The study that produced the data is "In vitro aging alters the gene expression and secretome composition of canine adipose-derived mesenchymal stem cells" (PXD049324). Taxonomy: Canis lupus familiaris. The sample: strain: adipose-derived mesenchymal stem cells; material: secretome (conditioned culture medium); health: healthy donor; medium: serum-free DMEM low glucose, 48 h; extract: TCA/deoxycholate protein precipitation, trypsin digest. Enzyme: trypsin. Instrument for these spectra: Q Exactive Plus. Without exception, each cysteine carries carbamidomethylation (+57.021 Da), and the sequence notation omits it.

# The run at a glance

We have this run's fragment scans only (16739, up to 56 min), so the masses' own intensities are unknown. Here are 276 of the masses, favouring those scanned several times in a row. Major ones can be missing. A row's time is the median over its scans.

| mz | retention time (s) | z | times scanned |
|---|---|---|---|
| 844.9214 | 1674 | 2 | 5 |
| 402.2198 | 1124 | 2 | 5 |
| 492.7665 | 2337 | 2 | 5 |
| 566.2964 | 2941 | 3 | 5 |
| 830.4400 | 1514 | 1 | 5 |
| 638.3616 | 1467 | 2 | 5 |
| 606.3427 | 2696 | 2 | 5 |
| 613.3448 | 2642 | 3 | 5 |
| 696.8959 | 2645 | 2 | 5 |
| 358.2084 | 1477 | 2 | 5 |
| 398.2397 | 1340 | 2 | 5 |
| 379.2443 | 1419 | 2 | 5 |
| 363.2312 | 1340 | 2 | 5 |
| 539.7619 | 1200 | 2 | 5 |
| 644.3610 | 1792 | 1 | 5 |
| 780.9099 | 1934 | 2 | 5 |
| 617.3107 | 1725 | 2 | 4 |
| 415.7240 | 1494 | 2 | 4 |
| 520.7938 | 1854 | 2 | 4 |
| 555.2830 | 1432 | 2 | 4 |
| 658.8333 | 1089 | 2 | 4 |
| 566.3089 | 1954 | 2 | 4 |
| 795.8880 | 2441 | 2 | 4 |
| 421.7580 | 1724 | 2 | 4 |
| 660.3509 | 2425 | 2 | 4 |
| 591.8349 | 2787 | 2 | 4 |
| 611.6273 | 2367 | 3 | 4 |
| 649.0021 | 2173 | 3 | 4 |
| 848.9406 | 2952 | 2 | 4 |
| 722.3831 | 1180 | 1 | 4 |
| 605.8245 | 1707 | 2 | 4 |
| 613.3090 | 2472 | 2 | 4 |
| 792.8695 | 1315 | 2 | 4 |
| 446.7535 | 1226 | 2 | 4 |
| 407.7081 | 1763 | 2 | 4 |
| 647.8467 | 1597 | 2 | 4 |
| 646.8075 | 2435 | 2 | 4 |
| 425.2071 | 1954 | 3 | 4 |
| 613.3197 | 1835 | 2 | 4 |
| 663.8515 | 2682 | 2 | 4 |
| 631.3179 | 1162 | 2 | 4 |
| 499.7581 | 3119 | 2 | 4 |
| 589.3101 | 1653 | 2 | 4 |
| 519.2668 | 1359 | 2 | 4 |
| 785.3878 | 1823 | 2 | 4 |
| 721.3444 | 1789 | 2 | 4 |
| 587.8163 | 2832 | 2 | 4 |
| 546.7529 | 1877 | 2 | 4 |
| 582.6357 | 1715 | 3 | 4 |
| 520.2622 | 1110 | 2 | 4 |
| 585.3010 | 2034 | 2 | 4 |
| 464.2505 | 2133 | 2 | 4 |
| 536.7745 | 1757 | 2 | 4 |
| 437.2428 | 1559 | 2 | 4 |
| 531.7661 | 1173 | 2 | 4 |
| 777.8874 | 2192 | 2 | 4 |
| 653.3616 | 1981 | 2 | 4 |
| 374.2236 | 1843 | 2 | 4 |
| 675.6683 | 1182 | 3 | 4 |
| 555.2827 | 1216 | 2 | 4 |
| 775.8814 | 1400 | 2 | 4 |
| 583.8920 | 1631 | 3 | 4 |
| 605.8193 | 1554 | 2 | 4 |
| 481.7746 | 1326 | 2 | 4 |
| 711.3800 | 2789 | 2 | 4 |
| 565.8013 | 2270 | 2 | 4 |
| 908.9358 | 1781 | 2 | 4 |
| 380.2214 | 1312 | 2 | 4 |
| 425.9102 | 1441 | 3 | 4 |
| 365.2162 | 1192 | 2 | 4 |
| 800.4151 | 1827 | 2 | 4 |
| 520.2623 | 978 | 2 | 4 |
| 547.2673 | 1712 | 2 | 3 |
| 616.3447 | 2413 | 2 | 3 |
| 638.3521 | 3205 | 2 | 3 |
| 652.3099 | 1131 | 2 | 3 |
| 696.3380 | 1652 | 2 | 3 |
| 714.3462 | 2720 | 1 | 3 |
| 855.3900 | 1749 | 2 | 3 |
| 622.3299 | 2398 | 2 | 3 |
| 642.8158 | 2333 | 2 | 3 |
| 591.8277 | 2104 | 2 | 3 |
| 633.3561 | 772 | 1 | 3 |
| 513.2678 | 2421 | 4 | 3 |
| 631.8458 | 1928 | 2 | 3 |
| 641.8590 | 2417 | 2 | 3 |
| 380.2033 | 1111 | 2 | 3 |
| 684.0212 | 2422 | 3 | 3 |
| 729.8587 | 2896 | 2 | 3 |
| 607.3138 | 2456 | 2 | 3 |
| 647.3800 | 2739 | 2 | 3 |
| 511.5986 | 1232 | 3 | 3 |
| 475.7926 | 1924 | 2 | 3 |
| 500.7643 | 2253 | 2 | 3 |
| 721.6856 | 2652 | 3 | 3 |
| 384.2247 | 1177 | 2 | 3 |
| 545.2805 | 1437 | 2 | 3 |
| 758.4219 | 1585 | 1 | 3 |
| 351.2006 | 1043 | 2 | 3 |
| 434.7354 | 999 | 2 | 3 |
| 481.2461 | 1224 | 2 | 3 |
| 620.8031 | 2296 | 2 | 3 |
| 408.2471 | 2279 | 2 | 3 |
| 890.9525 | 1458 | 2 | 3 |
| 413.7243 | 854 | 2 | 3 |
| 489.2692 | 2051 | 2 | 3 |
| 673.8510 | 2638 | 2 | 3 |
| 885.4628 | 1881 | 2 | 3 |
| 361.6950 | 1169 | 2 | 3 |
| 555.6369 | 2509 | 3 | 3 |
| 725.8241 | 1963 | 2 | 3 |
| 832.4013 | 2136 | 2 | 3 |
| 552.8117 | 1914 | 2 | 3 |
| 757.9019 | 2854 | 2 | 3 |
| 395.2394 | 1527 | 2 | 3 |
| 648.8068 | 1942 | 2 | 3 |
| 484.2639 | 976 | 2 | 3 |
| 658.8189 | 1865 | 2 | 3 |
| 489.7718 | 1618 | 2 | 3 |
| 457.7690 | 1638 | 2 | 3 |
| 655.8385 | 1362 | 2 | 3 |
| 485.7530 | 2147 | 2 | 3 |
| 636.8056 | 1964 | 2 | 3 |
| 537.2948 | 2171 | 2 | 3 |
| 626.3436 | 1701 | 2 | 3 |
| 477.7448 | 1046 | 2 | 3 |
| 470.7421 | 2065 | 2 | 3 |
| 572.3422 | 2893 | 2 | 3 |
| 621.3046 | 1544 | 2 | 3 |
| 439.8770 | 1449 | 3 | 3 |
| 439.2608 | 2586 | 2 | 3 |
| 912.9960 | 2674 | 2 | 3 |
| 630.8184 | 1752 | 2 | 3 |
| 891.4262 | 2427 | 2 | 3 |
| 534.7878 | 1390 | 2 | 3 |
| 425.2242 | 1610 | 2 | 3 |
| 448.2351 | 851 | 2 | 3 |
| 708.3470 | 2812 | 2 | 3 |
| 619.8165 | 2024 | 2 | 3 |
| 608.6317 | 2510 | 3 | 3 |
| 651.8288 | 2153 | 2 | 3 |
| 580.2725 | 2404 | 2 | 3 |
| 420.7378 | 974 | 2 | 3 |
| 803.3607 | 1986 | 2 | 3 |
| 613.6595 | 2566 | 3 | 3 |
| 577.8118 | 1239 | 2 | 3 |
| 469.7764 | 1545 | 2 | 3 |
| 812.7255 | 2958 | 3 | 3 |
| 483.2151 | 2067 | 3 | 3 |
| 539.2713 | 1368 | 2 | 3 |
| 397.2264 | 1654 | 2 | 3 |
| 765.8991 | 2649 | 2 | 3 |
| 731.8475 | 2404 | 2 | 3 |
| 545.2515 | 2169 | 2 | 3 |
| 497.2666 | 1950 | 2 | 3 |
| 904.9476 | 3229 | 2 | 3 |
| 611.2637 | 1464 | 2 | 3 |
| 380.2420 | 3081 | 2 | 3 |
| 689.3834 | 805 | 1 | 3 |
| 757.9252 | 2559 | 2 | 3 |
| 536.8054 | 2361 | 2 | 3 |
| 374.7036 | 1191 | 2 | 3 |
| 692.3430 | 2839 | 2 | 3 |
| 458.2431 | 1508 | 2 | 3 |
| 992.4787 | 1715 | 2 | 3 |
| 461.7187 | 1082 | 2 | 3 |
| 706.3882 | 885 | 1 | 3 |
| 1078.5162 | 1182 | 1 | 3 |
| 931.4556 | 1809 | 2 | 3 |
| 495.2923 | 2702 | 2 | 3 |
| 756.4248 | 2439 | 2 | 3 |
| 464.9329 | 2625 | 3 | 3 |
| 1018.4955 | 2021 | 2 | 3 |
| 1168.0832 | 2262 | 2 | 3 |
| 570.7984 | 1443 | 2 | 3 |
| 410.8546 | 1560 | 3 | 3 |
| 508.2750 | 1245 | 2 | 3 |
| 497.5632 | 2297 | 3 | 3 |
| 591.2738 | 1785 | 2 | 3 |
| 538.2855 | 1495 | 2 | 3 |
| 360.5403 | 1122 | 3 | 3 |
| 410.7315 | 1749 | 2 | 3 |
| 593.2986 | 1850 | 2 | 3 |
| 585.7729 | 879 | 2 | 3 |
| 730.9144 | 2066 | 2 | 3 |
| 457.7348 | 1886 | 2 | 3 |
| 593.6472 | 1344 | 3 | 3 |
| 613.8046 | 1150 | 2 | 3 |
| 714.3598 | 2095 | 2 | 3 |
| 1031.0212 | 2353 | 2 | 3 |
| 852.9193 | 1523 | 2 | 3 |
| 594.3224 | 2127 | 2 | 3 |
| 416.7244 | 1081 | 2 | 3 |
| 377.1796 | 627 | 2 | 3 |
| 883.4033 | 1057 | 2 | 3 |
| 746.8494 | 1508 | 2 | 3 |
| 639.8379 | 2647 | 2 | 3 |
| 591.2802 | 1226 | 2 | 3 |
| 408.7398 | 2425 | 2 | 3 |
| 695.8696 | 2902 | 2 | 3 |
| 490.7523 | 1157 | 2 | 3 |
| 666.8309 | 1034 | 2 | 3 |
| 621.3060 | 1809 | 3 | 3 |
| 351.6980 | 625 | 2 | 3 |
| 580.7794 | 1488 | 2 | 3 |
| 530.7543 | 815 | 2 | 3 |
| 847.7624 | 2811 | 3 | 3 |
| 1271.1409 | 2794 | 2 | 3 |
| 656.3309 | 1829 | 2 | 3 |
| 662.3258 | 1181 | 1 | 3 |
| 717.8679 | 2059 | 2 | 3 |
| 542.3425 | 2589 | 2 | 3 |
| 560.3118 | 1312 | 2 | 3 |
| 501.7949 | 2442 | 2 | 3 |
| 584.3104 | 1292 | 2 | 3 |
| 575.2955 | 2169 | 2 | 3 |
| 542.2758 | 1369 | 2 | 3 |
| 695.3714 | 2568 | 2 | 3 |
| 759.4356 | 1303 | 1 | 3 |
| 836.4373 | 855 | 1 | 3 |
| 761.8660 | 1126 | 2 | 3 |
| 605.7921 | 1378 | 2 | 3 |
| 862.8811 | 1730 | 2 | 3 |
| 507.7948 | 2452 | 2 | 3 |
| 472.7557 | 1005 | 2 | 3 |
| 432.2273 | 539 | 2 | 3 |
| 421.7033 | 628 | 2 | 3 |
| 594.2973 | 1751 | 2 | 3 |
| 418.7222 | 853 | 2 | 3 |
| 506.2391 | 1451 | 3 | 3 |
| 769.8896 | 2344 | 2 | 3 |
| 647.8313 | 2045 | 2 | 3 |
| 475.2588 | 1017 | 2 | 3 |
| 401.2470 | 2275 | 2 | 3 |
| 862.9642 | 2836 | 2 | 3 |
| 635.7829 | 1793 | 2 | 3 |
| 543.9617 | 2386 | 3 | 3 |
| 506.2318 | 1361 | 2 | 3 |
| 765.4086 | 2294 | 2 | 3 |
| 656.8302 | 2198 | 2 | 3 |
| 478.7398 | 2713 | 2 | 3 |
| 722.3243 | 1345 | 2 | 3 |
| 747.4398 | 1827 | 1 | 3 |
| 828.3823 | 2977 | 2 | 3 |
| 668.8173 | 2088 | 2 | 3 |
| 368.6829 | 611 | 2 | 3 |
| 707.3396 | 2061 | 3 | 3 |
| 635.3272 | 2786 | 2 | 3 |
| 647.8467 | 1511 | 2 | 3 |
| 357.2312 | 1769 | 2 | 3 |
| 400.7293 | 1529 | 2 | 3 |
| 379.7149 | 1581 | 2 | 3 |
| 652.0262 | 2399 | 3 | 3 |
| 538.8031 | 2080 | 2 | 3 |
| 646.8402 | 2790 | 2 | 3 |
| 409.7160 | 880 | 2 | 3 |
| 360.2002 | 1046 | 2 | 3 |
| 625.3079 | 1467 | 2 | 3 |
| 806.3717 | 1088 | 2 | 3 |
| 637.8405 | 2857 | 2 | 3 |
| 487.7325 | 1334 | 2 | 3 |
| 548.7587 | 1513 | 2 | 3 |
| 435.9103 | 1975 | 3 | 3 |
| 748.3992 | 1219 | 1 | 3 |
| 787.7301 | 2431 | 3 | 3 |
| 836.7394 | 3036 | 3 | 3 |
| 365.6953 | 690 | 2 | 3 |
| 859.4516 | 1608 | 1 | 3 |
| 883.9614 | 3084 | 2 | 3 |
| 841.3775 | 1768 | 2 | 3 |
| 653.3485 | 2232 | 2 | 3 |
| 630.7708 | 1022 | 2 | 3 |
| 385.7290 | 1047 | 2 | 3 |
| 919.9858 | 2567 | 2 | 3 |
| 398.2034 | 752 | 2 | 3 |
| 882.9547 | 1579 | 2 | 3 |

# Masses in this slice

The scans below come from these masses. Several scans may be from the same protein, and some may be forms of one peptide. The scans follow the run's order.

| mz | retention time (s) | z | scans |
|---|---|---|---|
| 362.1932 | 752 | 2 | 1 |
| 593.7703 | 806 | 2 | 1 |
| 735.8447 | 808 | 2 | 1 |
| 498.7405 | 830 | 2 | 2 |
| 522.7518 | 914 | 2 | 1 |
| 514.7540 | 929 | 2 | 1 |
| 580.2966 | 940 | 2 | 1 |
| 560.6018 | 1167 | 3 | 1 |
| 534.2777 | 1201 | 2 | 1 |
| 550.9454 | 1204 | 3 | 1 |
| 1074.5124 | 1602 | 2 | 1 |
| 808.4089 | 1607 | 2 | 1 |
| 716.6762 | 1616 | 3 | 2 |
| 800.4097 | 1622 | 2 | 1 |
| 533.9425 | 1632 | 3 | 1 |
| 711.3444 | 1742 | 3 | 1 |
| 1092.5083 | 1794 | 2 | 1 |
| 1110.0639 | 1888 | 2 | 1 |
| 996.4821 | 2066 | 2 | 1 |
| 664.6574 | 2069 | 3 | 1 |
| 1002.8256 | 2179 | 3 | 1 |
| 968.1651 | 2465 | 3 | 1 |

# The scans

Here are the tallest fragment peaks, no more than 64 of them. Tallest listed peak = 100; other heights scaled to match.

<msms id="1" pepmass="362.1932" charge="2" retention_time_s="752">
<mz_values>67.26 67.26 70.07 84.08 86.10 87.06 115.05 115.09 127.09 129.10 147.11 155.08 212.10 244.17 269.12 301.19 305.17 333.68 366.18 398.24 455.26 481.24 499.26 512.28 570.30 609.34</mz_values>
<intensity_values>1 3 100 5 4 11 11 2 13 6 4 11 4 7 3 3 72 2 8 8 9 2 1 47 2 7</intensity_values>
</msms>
Proposed peptide: GGPGGPGPK (very high)
Fragment ions:
mz,ion
147.11,y1
244.17,y2
301.19,y3
398.24,y4
455.26,y5
512.28,y6
609.34,y7
305.17,y7++
333.68,y8++
115.05,b2
212.10,b3
269.12,b4
129.10,y1-H2O
87.06,a2
127.09,internal-GP-CO
155.08,internal-GP
366.18,internal-PGGPG
70.07,imm P
84.08,imm K-NH3

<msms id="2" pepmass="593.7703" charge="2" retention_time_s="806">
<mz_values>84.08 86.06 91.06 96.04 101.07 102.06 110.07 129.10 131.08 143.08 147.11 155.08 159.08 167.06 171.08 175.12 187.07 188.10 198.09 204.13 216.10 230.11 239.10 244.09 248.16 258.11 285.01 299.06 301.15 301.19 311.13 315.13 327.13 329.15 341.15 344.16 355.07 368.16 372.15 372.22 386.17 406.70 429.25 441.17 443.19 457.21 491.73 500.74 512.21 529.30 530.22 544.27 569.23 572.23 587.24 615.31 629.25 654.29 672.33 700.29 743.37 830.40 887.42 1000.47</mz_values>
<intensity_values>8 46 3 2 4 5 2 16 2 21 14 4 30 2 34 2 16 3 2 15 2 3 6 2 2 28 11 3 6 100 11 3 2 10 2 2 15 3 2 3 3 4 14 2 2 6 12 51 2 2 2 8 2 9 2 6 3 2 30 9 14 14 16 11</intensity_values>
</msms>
Proposed peptide: GEP(ox)GSAGADGAPGK (high)
Fragment ions:
mz,ion
147.11,y1
204.13,y2
301.19,y3
372.22,y4
429.25,y5
544.27,y6
615.31,y7
672.33,y8
743.37,y9
830.40,y10
887.42,y11
1000.47,y12
500.74,y12++
187.07,b2
572.23,b7
129.10,y1-H2O
406.70,y10-H2O++
491.73,y12-H2O++
159.08,a2
143.08,internal-P(ox)G-CO
155.08,internal-PG
171.08,internal-P(ox)G
198.09,internal-GSA-H2O
216.10,internal-GSA
244.09,internal-GAD
258.11,internal-P(ox)GS
315.13,internal-AGAD
329.15,internal-P(ox)GSA
341.15,internal-DGAP
386.17,internal-P(ox)GSAG
457.21,internal-P(ox)GSAGA
84.08,imm K-NH3
102.06,imm E

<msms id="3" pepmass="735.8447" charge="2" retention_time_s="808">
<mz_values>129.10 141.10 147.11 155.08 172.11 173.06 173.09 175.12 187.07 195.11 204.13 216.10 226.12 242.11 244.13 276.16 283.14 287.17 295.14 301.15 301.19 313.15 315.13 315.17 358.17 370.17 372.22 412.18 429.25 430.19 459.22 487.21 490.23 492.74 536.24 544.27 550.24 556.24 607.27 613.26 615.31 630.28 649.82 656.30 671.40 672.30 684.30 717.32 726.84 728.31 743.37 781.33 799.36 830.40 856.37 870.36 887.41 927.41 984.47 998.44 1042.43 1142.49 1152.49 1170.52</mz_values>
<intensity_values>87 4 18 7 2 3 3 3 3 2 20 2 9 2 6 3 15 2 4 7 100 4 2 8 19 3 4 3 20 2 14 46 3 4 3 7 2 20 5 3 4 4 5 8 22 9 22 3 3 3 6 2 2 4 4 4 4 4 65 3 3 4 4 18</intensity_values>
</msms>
Against scan 2, the neutral mass is about 284.15 Da heavier. The peaks in common include that scan's y3, y4, y5, y6, y7, y9, y10 and y11. Shifted by that mass: scan 2's b7 to 856.37 (b10 here).
Proposed peptide: GDKGEPGSAGADGAPGK (very high)
Fragment ions:
mz,ion
147.11,y1
204.13,y2
301.19,y3
372.22,y4
429.25,y5
544.27,y6
615.31,y7
743.37,y9
830.40,y10
887.41,y11
984.47,y12
492.74,y12++
649.82,y15++
173.06,b2
301.15,b3
358.17,b4
487.21,b5
728.31,b8
799.36,b9
856.37,b10
927.41,b11
1042.43,b12
550.24,b13++
1170.52,b14
129.10,y1-H2O
283.14,b3-H2O
1152.49,b14-H2O
459.22,a5
726.84,parent-H2O++
155.08,internal-PG
187.07,internal-GE
216.10,internal-GSA
226.12,internal-GAP
242.11,internal-PGS
244.13,internal-DK
313.15,internal-PGSA
315.13,internal-AGAD
315.17,internal-KGE
370.17,internal-PGSAG
430.19,internal-DKGE

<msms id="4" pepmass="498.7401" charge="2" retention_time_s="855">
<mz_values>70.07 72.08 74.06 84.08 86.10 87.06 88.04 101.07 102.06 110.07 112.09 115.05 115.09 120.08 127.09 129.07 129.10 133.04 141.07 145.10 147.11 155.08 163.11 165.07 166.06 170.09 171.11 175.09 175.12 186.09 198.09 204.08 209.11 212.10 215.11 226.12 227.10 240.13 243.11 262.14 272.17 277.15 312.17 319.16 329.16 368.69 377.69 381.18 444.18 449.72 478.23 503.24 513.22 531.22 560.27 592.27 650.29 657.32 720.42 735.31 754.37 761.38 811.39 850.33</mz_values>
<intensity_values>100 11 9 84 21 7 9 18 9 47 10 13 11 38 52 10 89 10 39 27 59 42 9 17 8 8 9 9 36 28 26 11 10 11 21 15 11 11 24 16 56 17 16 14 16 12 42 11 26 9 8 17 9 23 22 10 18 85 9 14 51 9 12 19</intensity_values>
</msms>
Proposed peptide: GGAGPPGP(ox)EGGK (very low)
Fragment ions:
mz,ion
147.11,y1
503.24,y5
560.27,y6
657.32,y7
754.37,y8
377.69,y8++
811.39,y9
115.05,b2
186.09,b3
243.11,b4
129.10,y1-H2O
368.69,y8-H2O++
87.06,a2
215.11,a4
226.12,internal-AGP
70.07,imm P
84.08,imm K-NH3
102.06,imm E

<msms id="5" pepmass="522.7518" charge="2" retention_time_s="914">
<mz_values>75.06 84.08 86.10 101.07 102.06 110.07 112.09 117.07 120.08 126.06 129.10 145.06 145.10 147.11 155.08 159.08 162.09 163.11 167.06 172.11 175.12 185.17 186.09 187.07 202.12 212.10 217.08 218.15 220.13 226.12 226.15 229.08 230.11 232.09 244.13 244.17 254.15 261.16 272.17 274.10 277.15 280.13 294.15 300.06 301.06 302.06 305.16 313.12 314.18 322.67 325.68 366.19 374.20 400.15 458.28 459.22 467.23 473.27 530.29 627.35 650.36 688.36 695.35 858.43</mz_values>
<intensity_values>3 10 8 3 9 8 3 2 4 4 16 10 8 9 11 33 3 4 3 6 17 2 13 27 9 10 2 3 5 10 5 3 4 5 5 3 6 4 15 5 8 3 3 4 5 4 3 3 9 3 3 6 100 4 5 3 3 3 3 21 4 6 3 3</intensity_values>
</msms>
Proposed peptide: GESGSPGVP(ox)GGK (low)
Fragment ions:
mz,ion
147.11,y1
261.16,y3
374.20,y4
473.27,y5
530.29,y6
627.35,y7
314.18,y7++
858.43,y10
187.07,b2
274.10,b3
129.10,y1-H2O
244.13,y3-NH3
313.12,b4-H2O
400.15,b5-H2O
159.08,a2
117.07,internal-SG-CO
145.06,internal-SG
155.08,internal-PG
217.08,internal-ES
232.09,internal-SGS
254.15,internal-PGV
84.08,imm K-NH3
102.06,imm E

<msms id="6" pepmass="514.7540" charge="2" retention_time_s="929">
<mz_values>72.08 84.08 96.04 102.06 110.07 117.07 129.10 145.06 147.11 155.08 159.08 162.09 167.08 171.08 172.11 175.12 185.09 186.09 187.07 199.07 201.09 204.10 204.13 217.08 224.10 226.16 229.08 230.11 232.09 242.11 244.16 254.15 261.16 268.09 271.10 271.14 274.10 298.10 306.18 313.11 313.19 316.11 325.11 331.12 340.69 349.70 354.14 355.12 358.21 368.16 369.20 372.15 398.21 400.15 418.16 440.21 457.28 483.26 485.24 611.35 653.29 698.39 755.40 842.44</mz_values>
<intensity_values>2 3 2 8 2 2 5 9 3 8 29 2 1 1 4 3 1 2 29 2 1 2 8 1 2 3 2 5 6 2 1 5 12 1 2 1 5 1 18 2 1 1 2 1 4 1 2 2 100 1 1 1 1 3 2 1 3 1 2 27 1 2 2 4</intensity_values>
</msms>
Proposed peptide: GESGSPGVPGGK (very high)
Fragment ions:
mz,ion
147.11,y1
204.13,y2
261.16,y3
358.21,y4
457.28,y5
611.35,y7
306.18,y7++
698.39,y8
349.70,y8++
755.40,y9
842.44,y10
187.07,b2
274.10,b3
331.12,b4
418.16,b5
129.10,y1-H2O
340.69,y8-H2O++
369.20,y9-H2O++
313.11,b4-H2O
400.15,b5-H2O
653.29,b8-H2O
159.08,a2
117.07,internal-SG-CO
145.06,internal-SG
155.08,internal-PG
167.08,internal-SP-H2O
185.09,internal-SP
199.07,internal-ES-H2O
217.08,internal-ES
224.10,internal-GSP-H2O
232.09,internal-SGS
242.11,internal-GSP
254.15,internal-PGV
72.08,imm V
84.08,imm K-NH3
102.06,imm E

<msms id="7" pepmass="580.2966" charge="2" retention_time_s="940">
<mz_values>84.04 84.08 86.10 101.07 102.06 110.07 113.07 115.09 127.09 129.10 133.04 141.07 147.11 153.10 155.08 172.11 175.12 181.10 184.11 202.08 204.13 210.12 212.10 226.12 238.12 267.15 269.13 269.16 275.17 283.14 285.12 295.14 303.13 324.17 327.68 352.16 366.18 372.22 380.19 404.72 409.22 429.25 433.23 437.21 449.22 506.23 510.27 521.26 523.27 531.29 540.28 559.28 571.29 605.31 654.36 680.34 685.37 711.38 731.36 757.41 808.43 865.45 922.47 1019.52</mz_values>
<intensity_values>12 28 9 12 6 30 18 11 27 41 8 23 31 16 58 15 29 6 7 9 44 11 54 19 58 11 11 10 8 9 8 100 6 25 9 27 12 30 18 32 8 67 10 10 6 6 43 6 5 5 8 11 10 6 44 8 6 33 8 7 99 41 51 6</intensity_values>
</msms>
Proposed peptide: (+26)-GGPGGPGPQGPAGK (high)
Fragment ions:
mz,ion
147.11,y1
204.13,y2
275.17,y3
372.22,y4
429.25,y5
654.36,y7
327.68,y7++
711.38,y8
808.43,y9
404.72,y9++
865.45,y10
433.23,y10++
922.47,y11
1019.52,y12
510.27,y12++
84.04,b1
141.07,b2
238.12,b3
295.14,b4
352.16,b5
449.22,b6
506.23,b7
129.10,y1-H2O
540.28,y6-NH3
113.07,a2
210.12,a3
267.15,a4
324.17,a5
571.29,parent-H2O++
127.09,internal-GP-CO
155.08,internal-GP
212.10,internal-GPG
226.12,internal-PQ
269.13,internal-GPGG
283.14,internal-GPQ
366.18,internal-PGGPG
380.19,internal-PGPQ
437.21,internal-PGPQG
84.08,imm K-NH3
101.07,imm Q

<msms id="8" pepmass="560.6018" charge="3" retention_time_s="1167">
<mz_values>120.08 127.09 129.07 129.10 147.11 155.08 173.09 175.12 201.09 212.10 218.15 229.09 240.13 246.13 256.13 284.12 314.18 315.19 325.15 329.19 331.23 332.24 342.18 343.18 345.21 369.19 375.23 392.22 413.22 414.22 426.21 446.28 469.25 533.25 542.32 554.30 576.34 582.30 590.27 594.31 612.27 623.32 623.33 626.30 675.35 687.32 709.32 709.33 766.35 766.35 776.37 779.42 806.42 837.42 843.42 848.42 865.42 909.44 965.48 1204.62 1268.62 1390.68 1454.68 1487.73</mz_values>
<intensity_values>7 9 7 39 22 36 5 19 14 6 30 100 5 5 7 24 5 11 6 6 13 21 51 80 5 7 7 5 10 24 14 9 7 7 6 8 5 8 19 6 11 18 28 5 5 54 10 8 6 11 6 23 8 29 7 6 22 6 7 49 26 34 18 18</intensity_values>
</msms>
Proposed peptide: GAPGEPGRDGVPGGPGM(ox)R (high)
Fragment ions:
mz,ion
175.12,y1
533.25,y5
590.27,y6
687.32,y7
843.42,y9
1268.62,y13
1454.68,y15
776.37,y16++
129.07,b2
469.25,y5-CH4SO
623.33,y7-CH4SO
779.42,y9-CH4SO
1204.62,y13-CH4SO
626.30,y13-NH3++
1390.68,y15-CH4SO
1487.73,y16-CH4SO

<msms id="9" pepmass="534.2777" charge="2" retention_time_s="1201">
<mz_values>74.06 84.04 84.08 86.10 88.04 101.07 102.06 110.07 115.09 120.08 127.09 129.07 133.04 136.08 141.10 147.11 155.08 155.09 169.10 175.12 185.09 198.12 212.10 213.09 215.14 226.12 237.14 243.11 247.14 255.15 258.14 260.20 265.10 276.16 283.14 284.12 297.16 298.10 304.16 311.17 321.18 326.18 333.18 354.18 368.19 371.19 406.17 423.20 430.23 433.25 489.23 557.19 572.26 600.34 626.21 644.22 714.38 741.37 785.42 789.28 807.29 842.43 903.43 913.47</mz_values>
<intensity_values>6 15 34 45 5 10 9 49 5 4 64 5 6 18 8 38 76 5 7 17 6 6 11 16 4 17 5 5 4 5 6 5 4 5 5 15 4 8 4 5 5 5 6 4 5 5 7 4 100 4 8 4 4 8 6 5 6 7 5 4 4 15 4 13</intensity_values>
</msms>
Proposed peptide: GPAGANGLPGEK (very high)
Fragment ions:
mz,ion
147.11,y1
276.16,y2
333.18,y3
430.23,y4
600.34,y6
714.38,y7
785.42,y8
842.43,y9
913.47,y10
155.08,b2
226.12,b3
283.14,b4
354.18,b5
258.14,y2-H2O
903.43,b11-H2O
127.09,a2
198.12,a3
255.15,a4
326.18,a5
101.07,internal-AG-CO
129.07,internal-AG
141.10,internal-PA-CO
169.10,internal-PA
243.11,internal-GAN
284.12,internal-PGE
297.16,internal-PAGA
84.04,imm E-H2O
84.08,imm K-NH3
86.10,imm L/I
102.06,imm E

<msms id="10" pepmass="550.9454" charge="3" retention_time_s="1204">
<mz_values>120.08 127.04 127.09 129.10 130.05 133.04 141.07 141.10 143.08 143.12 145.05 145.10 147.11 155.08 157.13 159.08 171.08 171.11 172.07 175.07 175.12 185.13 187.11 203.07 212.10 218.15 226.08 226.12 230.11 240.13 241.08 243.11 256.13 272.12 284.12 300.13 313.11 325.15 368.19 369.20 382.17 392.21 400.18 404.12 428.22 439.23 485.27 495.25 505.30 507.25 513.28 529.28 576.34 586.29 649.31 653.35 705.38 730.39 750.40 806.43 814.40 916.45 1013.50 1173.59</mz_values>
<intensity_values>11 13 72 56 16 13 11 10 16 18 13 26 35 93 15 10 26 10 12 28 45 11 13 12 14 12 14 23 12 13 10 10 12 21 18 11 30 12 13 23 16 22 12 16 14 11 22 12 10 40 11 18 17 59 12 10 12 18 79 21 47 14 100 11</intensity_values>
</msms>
Proposed peptide: not identified

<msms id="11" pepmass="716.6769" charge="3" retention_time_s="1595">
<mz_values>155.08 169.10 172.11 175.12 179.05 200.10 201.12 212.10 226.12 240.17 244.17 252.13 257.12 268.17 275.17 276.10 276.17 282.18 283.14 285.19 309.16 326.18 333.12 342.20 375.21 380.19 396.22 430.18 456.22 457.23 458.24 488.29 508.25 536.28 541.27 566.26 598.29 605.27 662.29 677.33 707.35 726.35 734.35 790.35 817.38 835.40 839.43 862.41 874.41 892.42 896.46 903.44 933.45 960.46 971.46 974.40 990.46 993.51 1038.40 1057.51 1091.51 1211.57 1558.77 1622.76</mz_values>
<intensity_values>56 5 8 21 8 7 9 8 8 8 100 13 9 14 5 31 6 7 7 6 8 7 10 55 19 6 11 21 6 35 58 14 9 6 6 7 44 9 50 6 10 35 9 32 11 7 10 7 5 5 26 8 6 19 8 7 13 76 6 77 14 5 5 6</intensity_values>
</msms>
Proposed peptide: GAAGPPGPP(ox)GSAGTPGLQGM(ox)PGER (moderate)
Fragment ions:
mz,ion
175.12,y1
458.24,y4
605.27,y5
662.29,y6
790.35,y7
903.44,y8
960.46,y9
1057.51,y10
200.10,b3
257.12,b4
508.25,b7
862.41,b11
933.45,b12
990.46,b13
1091.51,b14
541.27,y5-CH4SO
598.29,y6-CH4SO
726.35,y7-CH4SO
839.43,y8-CH4SO
896.46,y9-CH4SO
993.51,y10-CH4SO
1622.76,y17-H2O
172.11,a3
226.12,internal-AGP
252.13,internal-GPP
268.17,internal-PGL
309.16,internal-GPPG
333.12,internal-QGM(ox)
396.22,internal-PGLQ
430.18,internal-QGM(ox)P

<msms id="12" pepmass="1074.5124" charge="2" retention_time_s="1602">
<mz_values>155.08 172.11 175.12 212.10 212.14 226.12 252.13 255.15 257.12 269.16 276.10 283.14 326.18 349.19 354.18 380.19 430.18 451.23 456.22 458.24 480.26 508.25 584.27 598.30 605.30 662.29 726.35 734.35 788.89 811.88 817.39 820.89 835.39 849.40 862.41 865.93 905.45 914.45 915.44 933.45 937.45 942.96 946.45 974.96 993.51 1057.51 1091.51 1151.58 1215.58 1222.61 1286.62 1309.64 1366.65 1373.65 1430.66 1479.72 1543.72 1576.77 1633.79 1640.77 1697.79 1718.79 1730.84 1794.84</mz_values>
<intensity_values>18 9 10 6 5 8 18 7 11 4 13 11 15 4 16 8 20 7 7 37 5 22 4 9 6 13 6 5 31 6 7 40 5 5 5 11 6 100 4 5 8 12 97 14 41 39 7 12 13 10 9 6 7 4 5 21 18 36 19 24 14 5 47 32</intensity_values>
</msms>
Proposed peptide: GAAGPPGPP(ox)GSAGTPGLQGM(ox)PGER (high)
Fragment ions:
mz,ion
175.12,y1
458.24,y4
662.29,y6
1057.51,y10
1215.58,y12
1286.62,y13
1373.65,y14
1430.66,y15
1640.77,y17
820.89,y17++
1697.79,y18
849.40,y18++
1794.84,y19
946.45,y20++
974.96,y21++
257.12,b4
354.18,b5
451.23,b6
508.25,b7
605.30,b8
862.41,b11
933.45,b12
1091.51,b14
598.30,y6-CH4SO
726.35,y7-CH4SO
993.51,y10-CH4SO
1151.58,y12-CH4SO
1222.61,y13-CH4SO
1309.64,y14-CH4SO
1479.72,y16-CH4SO
1576.77,y17-CH4SO
788.89,y17-CH4SO++
811.88,y17-H2O++
1633.79,y18-CH4SO
1730.84,y19-CH4SO
914.45,y20-CH4SO++
937.45,y20-H2O++
942.96,y21-CH4SO++
172.11,a3
326.18,a5
480.26,a7
905.45,a12
155.08,internal-GP
226.12,internal-AGP
252.13,internal-GPP
349.19,internal-PPGP
430.18,internal-QGM(ox)P

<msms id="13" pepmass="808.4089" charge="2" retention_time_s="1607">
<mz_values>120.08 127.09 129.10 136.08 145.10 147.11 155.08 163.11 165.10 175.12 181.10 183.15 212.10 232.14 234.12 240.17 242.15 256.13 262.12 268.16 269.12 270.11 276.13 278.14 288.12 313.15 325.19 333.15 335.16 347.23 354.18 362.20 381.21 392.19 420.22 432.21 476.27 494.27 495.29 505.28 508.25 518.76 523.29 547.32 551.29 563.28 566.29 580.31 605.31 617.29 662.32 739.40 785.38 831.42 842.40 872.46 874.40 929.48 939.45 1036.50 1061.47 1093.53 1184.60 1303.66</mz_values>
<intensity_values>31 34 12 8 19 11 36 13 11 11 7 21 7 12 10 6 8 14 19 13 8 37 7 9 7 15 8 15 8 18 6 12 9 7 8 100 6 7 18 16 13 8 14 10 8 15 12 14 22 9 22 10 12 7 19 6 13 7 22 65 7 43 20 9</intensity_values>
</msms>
Proposed peptide: unassigned

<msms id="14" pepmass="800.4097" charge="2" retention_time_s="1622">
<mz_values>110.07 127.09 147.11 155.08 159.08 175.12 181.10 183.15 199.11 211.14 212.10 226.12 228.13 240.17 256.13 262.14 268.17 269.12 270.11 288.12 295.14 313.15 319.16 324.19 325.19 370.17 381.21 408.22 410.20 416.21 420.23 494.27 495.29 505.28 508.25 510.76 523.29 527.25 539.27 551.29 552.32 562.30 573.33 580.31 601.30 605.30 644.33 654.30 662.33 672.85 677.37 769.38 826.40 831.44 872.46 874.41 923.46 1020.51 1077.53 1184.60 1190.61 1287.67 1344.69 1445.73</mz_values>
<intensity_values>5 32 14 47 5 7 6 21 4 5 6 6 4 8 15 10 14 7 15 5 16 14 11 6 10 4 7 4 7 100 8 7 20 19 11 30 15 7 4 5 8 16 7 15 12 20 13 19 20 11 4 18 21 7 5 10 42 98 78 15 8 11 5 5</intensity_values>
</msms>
Proposed peptide: GPTGPIGPPGPAGQPGDK (very high)
Fragment ions:
mz,ion
147.11,y1
262.14,y2
319.16,y3
416.21,y4
601.30,y6
769.38,y8
826.40,y9
923.46,y10
1020.51,y11
510.76,y11++
1077.53,y12
539.27,y12++
1190.61,y13
1287.67,y14
1344.69,y15
672.85,y15++
1445.73,y16
155.08,b2
256.13,b3
313.15,b4
410.20,b5
523.29,b6
580.31,b7
677.37,b8
831.44,b10
1184.60,b14
527.25,y5-NH3
295.14,b4-H2O
505.28,b6-H2O
562.30,b7-H2O
127.09,a2
228.13,a3
495.29,a6
552.32,a7
159.08,internal-TG
181.10,internal-PT-H2O
183.15,internal-PI-CO
199.11,internal-PT
211.14,internal-PI
226.12,internal-QP
268.17,internal-GPI
270.11,internal-PGD
325.19,internal-GPIG
420.23,internal-PPGPA
508.25,internal-PGPAGQ

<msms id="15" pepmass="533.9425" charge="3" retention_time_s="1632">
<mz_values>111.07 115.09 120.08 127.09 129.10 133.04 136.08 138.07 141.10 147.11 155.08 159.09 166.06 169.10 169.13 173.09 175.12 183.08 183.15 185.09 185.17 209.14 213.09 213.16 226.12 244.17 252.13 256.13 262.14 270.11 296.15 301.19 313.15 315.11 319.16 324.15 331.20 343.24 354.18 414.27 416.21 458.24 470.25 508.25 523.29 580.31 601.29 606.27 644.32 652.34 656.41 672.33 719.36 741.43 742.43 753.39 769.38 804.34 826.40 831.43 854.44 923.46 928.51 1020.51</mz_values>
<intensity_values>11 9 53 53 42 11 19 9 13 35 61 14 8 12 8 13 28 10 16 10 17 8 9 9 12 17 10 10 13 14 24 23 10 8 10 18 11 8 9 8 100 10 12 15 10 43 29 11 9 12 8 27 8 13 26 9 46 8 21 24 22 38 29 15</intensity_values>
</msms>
The same neutral mass as scan 14, at another charge and at about the same time. Recurring here: that scan's y2, y3, y4, y6, y8, y9, y10 and y11.
Proposed peptide: GPTGPIGPPGPAGQPGDK (very high)
Fragment ions:
mz,ion
147.11,y1
262.14,y2
319.16,y3
416.21,y4
601.29,y6
672.33,y7
769.38,y8
826.40,y9
923.46,y10
1020.51,y11
155.08,b2
256.13,b3
313.15,b4
523.29,b6
580.31,b7
831.43,b10
129.10,y1-H2O
127.09,a2
141.10,internal-PA-CO
169.10,internal-PA
226.12,internal-QP
252.13,internal-GPP
270.11,internal-PGD
354.18,internal-PAGQ
508.25,internal-PGPAGQ

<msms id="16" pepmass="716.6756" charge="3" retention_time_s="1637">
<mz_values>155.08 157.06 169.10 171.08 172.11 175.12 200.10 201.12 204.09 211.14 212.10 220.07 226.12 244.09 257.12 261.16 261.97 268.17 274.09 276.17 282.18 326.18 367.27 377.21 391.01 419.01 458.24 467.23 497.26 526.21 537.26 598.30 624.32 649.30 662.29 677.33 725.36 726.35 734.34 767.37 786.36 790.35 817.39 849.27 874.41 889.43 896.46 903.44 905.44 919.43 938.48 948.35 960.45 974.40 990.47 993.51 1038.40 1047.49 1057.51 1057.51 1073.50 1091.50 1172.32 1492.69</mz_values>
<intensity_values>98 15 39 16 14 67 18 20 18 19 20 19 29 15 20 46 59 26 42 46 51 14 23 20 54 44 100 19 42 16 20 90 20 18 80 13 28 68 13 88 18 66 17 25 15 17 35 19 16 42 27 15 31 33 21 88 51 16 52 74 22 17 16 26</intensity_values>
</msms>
Proposed peptide: GAAGPPGPP(ox)GSAGTPGLQGM(ox)PGER (very low); else GAAGPP(ox)GPPGSAGTPGLQGM(ox)PGER (very low)
The fragments leave the site open.
Fragment ions, assuming the first:
mz,ion
175.12,y1
458.24,y4
662.29,y6
790.35,y7
903.44,y8
960.45,y9
1057.51,y10
200.10,b3
257.12,b4
990.47,b13
1091.50,b14
598.30,y6-CH4SO
726.35,y7-CH4SO
896.46,y9-CH4SO
993.51,y10-CH4SO
1073.50,b14-H2O
172.11,a3
226.12,internal-AGP
268.17,internal-PGL

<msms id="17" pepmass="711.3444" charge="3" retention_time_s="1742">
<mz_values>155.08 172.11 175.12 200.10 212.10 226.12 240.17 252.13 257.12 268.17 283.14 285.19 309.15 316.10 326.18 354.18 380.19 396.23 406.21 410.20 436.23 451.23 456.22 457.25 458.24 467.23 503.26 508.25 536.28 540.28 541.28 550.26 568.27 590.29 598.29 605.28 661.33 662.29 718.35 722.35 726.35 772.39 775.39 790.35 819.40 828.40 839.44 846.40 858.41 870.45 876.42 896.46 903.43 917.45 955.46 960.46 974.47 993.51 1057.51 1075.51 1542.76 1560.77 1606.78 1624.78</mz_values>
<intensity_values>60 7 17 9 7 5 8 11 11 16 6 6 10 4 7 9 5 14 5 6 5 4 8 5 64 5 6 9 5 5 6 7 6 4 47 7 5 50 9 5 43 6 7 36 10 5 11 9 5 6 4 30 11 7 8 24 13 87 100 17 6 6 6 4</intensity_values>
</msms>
Relative to scan 12, the neutral mass is about 16.00 Da lighter. The peaks in common include scan 12's b4, b5, b6, b7, y1, y4, y6 and y10. Shifted by that mass: scan 12's b12 to 917.45, b14 to 1075.51, y17 to 1624.78.
Proposed peptide: GAAGPPGPPGSAGTPGLQGM(ox)PGER (very high)
Fragment ions:
mz,ion
175.12,y1
458.24,y4
662.29,y6
790.35,y7
903.43,y8
960.46,y9
1057.51,y10
1624.78,y17
200.10,b3
257.12,b4
354.18,b5
451.23,b6
508.25,b7
917.45,b12
974.47,b13
1075.51,b14
598.29,y6-CH4SO
726.35,y7-CH4SO
839.44,y8-CH4SO
896.46,y9-CH4SO
993.51,y10-CH4SO
1560.77,y17-CH4SO
1606.78,y17-H2O
828.40,b11-H2O
172.11,a3
326.18,a5
155.08,internal-GP
226.12,internal-AGP
252.13,internal-GPP
268.17,internal-PGL
309.15,internal-GPPG
396.23,internal-PGLQ
406.21,internal-PGPPG
410.20,internal-PPGSA
467.23,internal-PPGSAG
503.26,internal-PPGPPG

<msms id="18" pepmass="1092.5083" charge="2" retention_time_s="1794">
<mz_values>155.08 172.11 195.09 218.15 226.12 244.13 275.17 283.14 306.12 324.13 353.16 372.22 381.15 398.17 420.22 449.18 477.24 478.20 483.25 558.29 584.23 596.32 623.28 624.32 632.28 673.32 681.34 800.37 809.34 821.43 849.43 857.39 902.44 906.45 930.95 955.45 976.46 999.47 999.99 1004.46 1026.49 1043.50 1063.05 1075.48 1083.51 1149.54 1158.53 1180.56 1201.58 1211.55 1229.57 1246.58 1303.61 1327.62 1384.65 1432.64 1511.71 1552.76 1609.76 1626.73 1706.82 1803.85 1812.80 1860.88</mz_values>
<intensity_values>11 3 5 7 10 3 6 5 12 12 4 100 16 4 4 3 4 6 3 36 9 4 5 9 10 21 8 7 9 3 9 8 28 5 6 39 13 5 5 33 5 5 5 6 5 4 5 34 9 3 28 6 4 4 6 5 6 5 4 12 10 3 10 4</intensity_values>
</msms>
Proposed peptide: GEHGPPGPAGFPGAPGQN(deam)GEPGAK (very high)
Fragment ions:
mz,ion
218.15,y2
275.17,y3
372.22,y4
558.29,y6
673.32,y7
955.45,y10
1026.49,y11
1083.51,y12
1180.56,y13
1327.62,y14
1384.65,y15
1609.76,y18
1706.82,y19
1803.85,y20
902.44,y20++
1860.88,y21
930.95,y21++
999.47,y22++
324.13,b3
381.15,b4
478.20,b5
632.28,b7
800.37,b9
857.39,b10
1004.46,b11
1158.53,b13
1229.57,b14
1511.71,b17
1626.73,b18
1812.80,b20
483.25,y5-H2O
306.12,b3-H2O
1211.55,b14-H2O
353.16,a4
976.46,a11
1201.58,a14
155.08,internal-GP
195.09,internal-HG
226.12,internal-GPA
283.14,internal-PGQ
398.17,internal-PGQN(deam)
420.22,internal-PPGPA
477.24,internal-PPGPAG
584.23,internal-PGQN(deam)GE

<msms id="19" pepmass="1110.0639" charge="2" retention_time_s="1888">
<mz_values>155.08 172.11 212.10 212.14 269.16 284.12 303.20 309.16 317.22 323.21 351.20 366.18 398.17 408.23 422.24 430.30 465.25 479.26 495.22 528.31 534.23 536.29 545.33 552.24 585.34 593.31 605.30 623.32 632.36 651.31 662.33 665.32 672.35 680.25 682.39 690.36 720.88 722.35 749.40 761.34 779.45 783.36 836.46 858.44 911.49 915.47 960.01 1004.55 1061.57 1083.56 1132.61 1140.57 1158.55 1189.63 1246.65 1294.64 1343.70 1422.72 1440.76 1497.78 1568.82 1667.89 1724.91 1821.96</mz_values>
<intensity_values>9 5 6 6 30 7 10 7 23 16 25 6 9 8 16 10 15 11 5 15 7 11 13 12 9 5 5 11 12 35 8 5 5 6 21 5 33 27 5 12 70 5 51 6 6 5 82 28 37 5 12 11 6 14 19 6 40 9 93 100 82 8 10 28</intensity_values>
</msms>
Proposed peptide: GEGGPPGVAGPPGGAGPAGPPGPQGVK (very high)
Fragment ions:
mz,ion
303.20,y3
528.31,y5
585.34,y6
682.39,y7
836.46,y9
1004.55,y11
1061.57,y12
1132.61,y13
1189.63,y14
1246.65,y15
1343.70,y16
672.35,y16++
1440.76,y17
720.88,y17++
1497.78,y18
749.40,y18++
1568.82,y19
1667.89,y20
1724.91,y21
1821.96,y22
911.49,y22++
960.01,y23++
398.17,b5
495.22,b6
552.24,b7
651.31,b8
722.35,b9
1158.55,b15
534.23,b7-H2O
623.32,a8
155.08,internal-GP
212.10,internal-GGP
309.16,internal-GGPP
351.20,internal-PPGV
422.24,internal-PPGVA
479.26,internal-PPGVAG

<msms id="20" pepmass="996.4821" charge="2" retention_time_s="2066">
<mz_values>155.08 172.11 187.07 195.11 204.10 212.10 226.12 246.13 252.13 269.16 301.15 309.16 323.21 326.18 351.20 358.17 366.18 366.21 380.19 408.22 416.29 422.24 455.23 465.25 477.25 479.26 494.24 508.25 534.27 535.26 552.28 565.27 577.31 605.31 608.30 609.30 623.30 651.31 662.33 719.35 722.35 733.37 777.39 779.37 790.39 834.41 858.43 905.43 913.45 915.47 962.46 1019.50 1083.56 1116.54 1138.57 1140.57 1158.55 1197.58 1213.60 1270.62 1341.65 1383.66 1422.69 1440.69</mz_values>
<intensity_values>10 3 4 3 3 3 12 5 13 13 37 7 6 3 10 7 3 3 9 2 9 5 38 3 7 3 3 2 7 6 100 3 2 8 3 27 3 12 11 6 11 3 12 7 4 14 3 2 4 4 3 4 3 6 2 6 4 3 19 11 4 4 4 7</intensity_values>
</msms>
Relative to scan 19, the neutral mass is about 227.16 Da lighter. Recurring here: that scan's b8, b9 and b15. Shifted by that mass: that scan's y5 to 301.15 (y3 here), y6 to 358.17 (y4 here), y7 to 455.23 (y5 here), y9 to 609.30 (y7 here), y11 to 777.39 (y9 here).
Proposed peptide: GEGGPPGVAGPPGGAGPAGPPGPQG (very high)
Fragment ions:
mz,ion
204.10,y2
301.15,y3
358.17,y4
455.23,y5
552.28,y6
609.30,y7
777.39,y9
834.41,y10
962.46,y12
1116.54,y14
1213.60,y15
1270.62,y16
1341.65,y17
187.07,b2
651.31,b8
722.35,b9
779.37,b10
1158.55,b15
1383.66,b18
1440.69,b19
535.26,y6-NH3
1422.69,b19-H2O
155.08,internal-GP
195.11,internal-PP
212.10,internal-GGP
226.12,internal-PQ
252.13,internal-GPP
309.16,internal-GGPP
351.20,internal-PPGV
380.19,internal-PGPQ
422.24,internal-PPGVA
479.26,internal-PPGVAG

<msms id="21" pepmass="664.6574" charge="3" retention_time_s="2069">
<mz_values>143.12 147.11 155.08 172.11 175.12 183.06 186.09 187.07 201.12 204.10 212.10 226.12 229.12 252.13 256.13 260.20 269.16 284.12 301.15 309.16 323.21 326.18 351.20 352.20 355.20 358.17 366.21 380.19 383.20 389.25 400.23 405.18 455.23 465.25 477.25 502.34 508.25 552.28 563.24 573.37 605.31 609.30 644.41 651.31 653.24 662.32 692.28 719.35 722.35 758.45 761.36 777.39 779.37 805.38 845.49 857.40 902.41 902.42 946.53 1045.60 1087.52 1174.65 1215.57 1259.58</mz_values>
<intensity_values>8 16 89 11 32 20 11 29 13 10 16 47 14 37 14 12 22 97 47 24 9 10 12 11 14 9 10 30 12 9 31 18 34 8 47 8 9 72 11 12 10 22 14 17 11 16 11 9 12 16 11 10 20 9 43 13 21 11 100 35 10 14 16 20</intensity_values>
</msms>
The same neutral mass as scan 20, at another charge and at about the same time. Shared peaks include scan 20's b10, y2, y3, y4, y5, y6, y7 and y9.
Proposed peptide: GEGGPPGVAGPPGGAGPAGPPGPQG (very high)
Fragment ions:
mz,ion
204.10,y2
301.15,y3
358.17,y4
455.23,y5
552.28,y6
609.30,y7
777.39,y9
187.07,b2
651.31,b8
722.35,b9
779.37,b10
1087.52,b14
1215.57,b16
186.09,y2-H2O
284.12,y3-NH3
761.36,b10-H2O
212.10,internal-GGP
226.12,internal-AGP
252.13,internal-GPP
309.16,internal-GGPP
351.20,internal-PPGV
380.19,internal-PGPQ
477.25,internal-PPGPQ

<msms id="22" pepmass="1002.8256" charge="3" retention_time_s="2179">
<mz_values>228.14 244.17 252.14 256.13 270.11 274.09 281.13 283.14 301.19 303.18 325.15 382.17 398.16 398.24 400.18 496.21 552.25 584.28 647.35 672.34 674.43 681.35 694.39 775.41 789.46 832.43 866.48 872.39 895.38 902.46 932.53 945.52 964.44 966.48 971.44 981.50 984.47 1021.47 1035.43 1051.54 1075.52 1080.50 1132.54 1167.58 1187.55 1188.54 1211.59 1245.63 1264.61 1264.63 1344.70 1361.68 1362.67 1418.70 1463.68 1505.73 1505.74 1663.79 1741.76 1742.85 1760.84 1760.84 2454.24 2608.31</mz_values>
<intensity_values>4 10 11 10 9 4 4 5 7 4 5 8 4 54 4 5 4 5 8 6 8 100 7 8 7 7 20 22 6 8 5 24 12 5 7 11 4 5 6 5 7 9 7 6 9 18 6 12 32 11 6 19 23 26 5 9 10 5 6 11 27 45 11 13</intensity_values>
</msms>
Proposed peptide: GDAGPPGPQGLQGLPGTSGPPGEN(deam)GKPGEPGPK selected as M+1 (high)
Fragment ions:
mz,ion
244.17,y2
301.19,y3
398.24,y4
866.48,y9
981.50,y10
1167.58,y12
1264.61,y13
1361.68,y14
1418.70,y15
1505.73,y16
1663.79,y18
1760.84,y19
2454.24,y26
2608.31,y28
398.16,b5
552.25,b7
1075.52,b12
1132.54,b13
1245.63,b14
1211.59,b27++
672.34,y14-H2O++
1742.85,y19-H2O
252.14,internal-GPP
256.13,internal-PGT
283.14,internal-GPQ
496.21,internal-PPGEN(deam)
1362.67,y14 M+1

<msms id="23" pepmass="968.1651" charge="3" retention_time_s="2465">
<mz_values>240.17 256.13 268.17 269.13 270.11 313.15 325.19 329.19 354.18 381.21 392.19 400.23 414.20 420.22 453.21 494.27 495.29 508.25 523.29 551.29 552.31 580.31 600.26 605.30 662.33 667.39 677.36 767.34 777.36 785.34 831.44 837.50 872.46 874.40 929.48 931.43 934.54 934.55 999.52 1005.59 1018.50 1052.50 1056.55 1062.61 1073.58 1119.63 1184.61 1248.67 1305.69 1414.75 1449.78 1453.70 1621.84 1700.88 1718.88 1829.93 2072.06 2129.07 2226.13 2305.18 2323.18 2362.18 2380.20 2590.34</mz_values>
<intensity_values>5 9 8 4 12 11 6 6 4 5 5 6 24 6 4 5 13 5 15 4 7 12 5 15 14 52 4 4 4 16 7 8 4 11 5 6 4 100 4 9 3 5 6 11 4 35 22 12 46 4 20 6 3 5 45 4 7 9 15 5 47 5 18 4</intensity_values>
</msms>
Proposed peptide: unidentified

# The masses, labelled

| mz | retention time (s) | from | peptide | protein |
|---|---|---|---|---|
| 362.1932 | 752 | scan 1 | GGPGGPGPK | COL3A1 |
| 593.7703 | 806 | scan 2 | GEP(ox)GSAGADGAPGK | COL3A1 |
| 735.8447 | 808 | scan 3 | GDKGEPGSAGADGAPGK | COL3A1 |
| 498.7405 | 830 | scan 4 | GGAGPPGP(ox)EGGK (only a guess) | COL3A1, if the peptide is right |
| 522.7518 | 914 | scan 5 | GESGSPGVP(ox)GGK (only a guess) | COL3A1, if the peptide is right |
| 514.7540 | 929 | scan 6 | GESGSPGVPGGK | COL3A1 |
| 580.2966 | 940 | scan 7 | (+26)-GGPGGPGPQGPAGK | COL3A1 |
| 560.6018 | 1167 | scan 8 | GAPGEPGRDGVPGGPGM(ox)R | COL3A1 |
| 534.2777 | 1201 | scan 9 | GPAGANGLPGEK | COL3A1 |
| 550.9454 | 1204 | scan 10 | unknown | - |
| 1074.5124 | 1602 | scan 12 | GAAGPPGPP(ox)GSAGTPGLQGM(ox)PGER | COL3A1 |
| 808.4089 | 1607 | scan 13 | unknown | - |
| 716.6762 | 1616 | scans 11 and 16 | GAAGPPGPP(ox)GSAGTPGLQGM(ox)PGER (uncertain) | COL3A1, if the peptide is right |
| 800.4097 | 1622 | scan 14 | GPTGPIGPPGPAGQPGDK | COL3A1 |
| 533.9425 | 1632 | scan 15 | GPTGPIGPPGPAGQPGDK | COL3A1 |
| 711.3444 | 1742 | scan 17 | GAAGPPGPPGSAGTPGLQGM(ox)PGER | COL3A1 |
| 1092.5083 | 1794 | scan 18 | GEHGPPGPAGFPGAPGQN(deam)GEPGAK | COL3A1 |
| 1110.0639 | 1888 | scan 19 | GEGGPPGVAGPPGGAGPAGPPGPQGVK | COL3A1 |
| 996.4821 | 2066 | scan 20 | GEGGPPGVAGPPGGAGPAGPPGPQG | COL3A1 |
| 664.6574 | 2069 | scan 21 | GEGGPPGVAGPPGGAGPAGPPGPQG | COL3A1 |
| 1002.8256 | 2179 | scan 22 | GDAGPPGPQGLQGLPGTSGPPGEN(deam)GKPGEPGPK selected as M+1 | COL3A1 |
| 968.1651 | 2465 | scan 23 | unknown | - |

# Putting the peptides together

- Scans 1, 2, 3, 6, 7, 8, 9, 12, 14, 15, 17, 18, 19, 20, 21 and 22: 13 peptides of Collagen type III alpha 1 chain (COL3A1, A0A8C0MYN9). These scans cover residues 492-503, 519-536, 597-610, 630-674, 708-757, 762-779, 801-824 and 834-860 of its 1465 residues. Scans 4, 5, 11 and 16 may belong here too.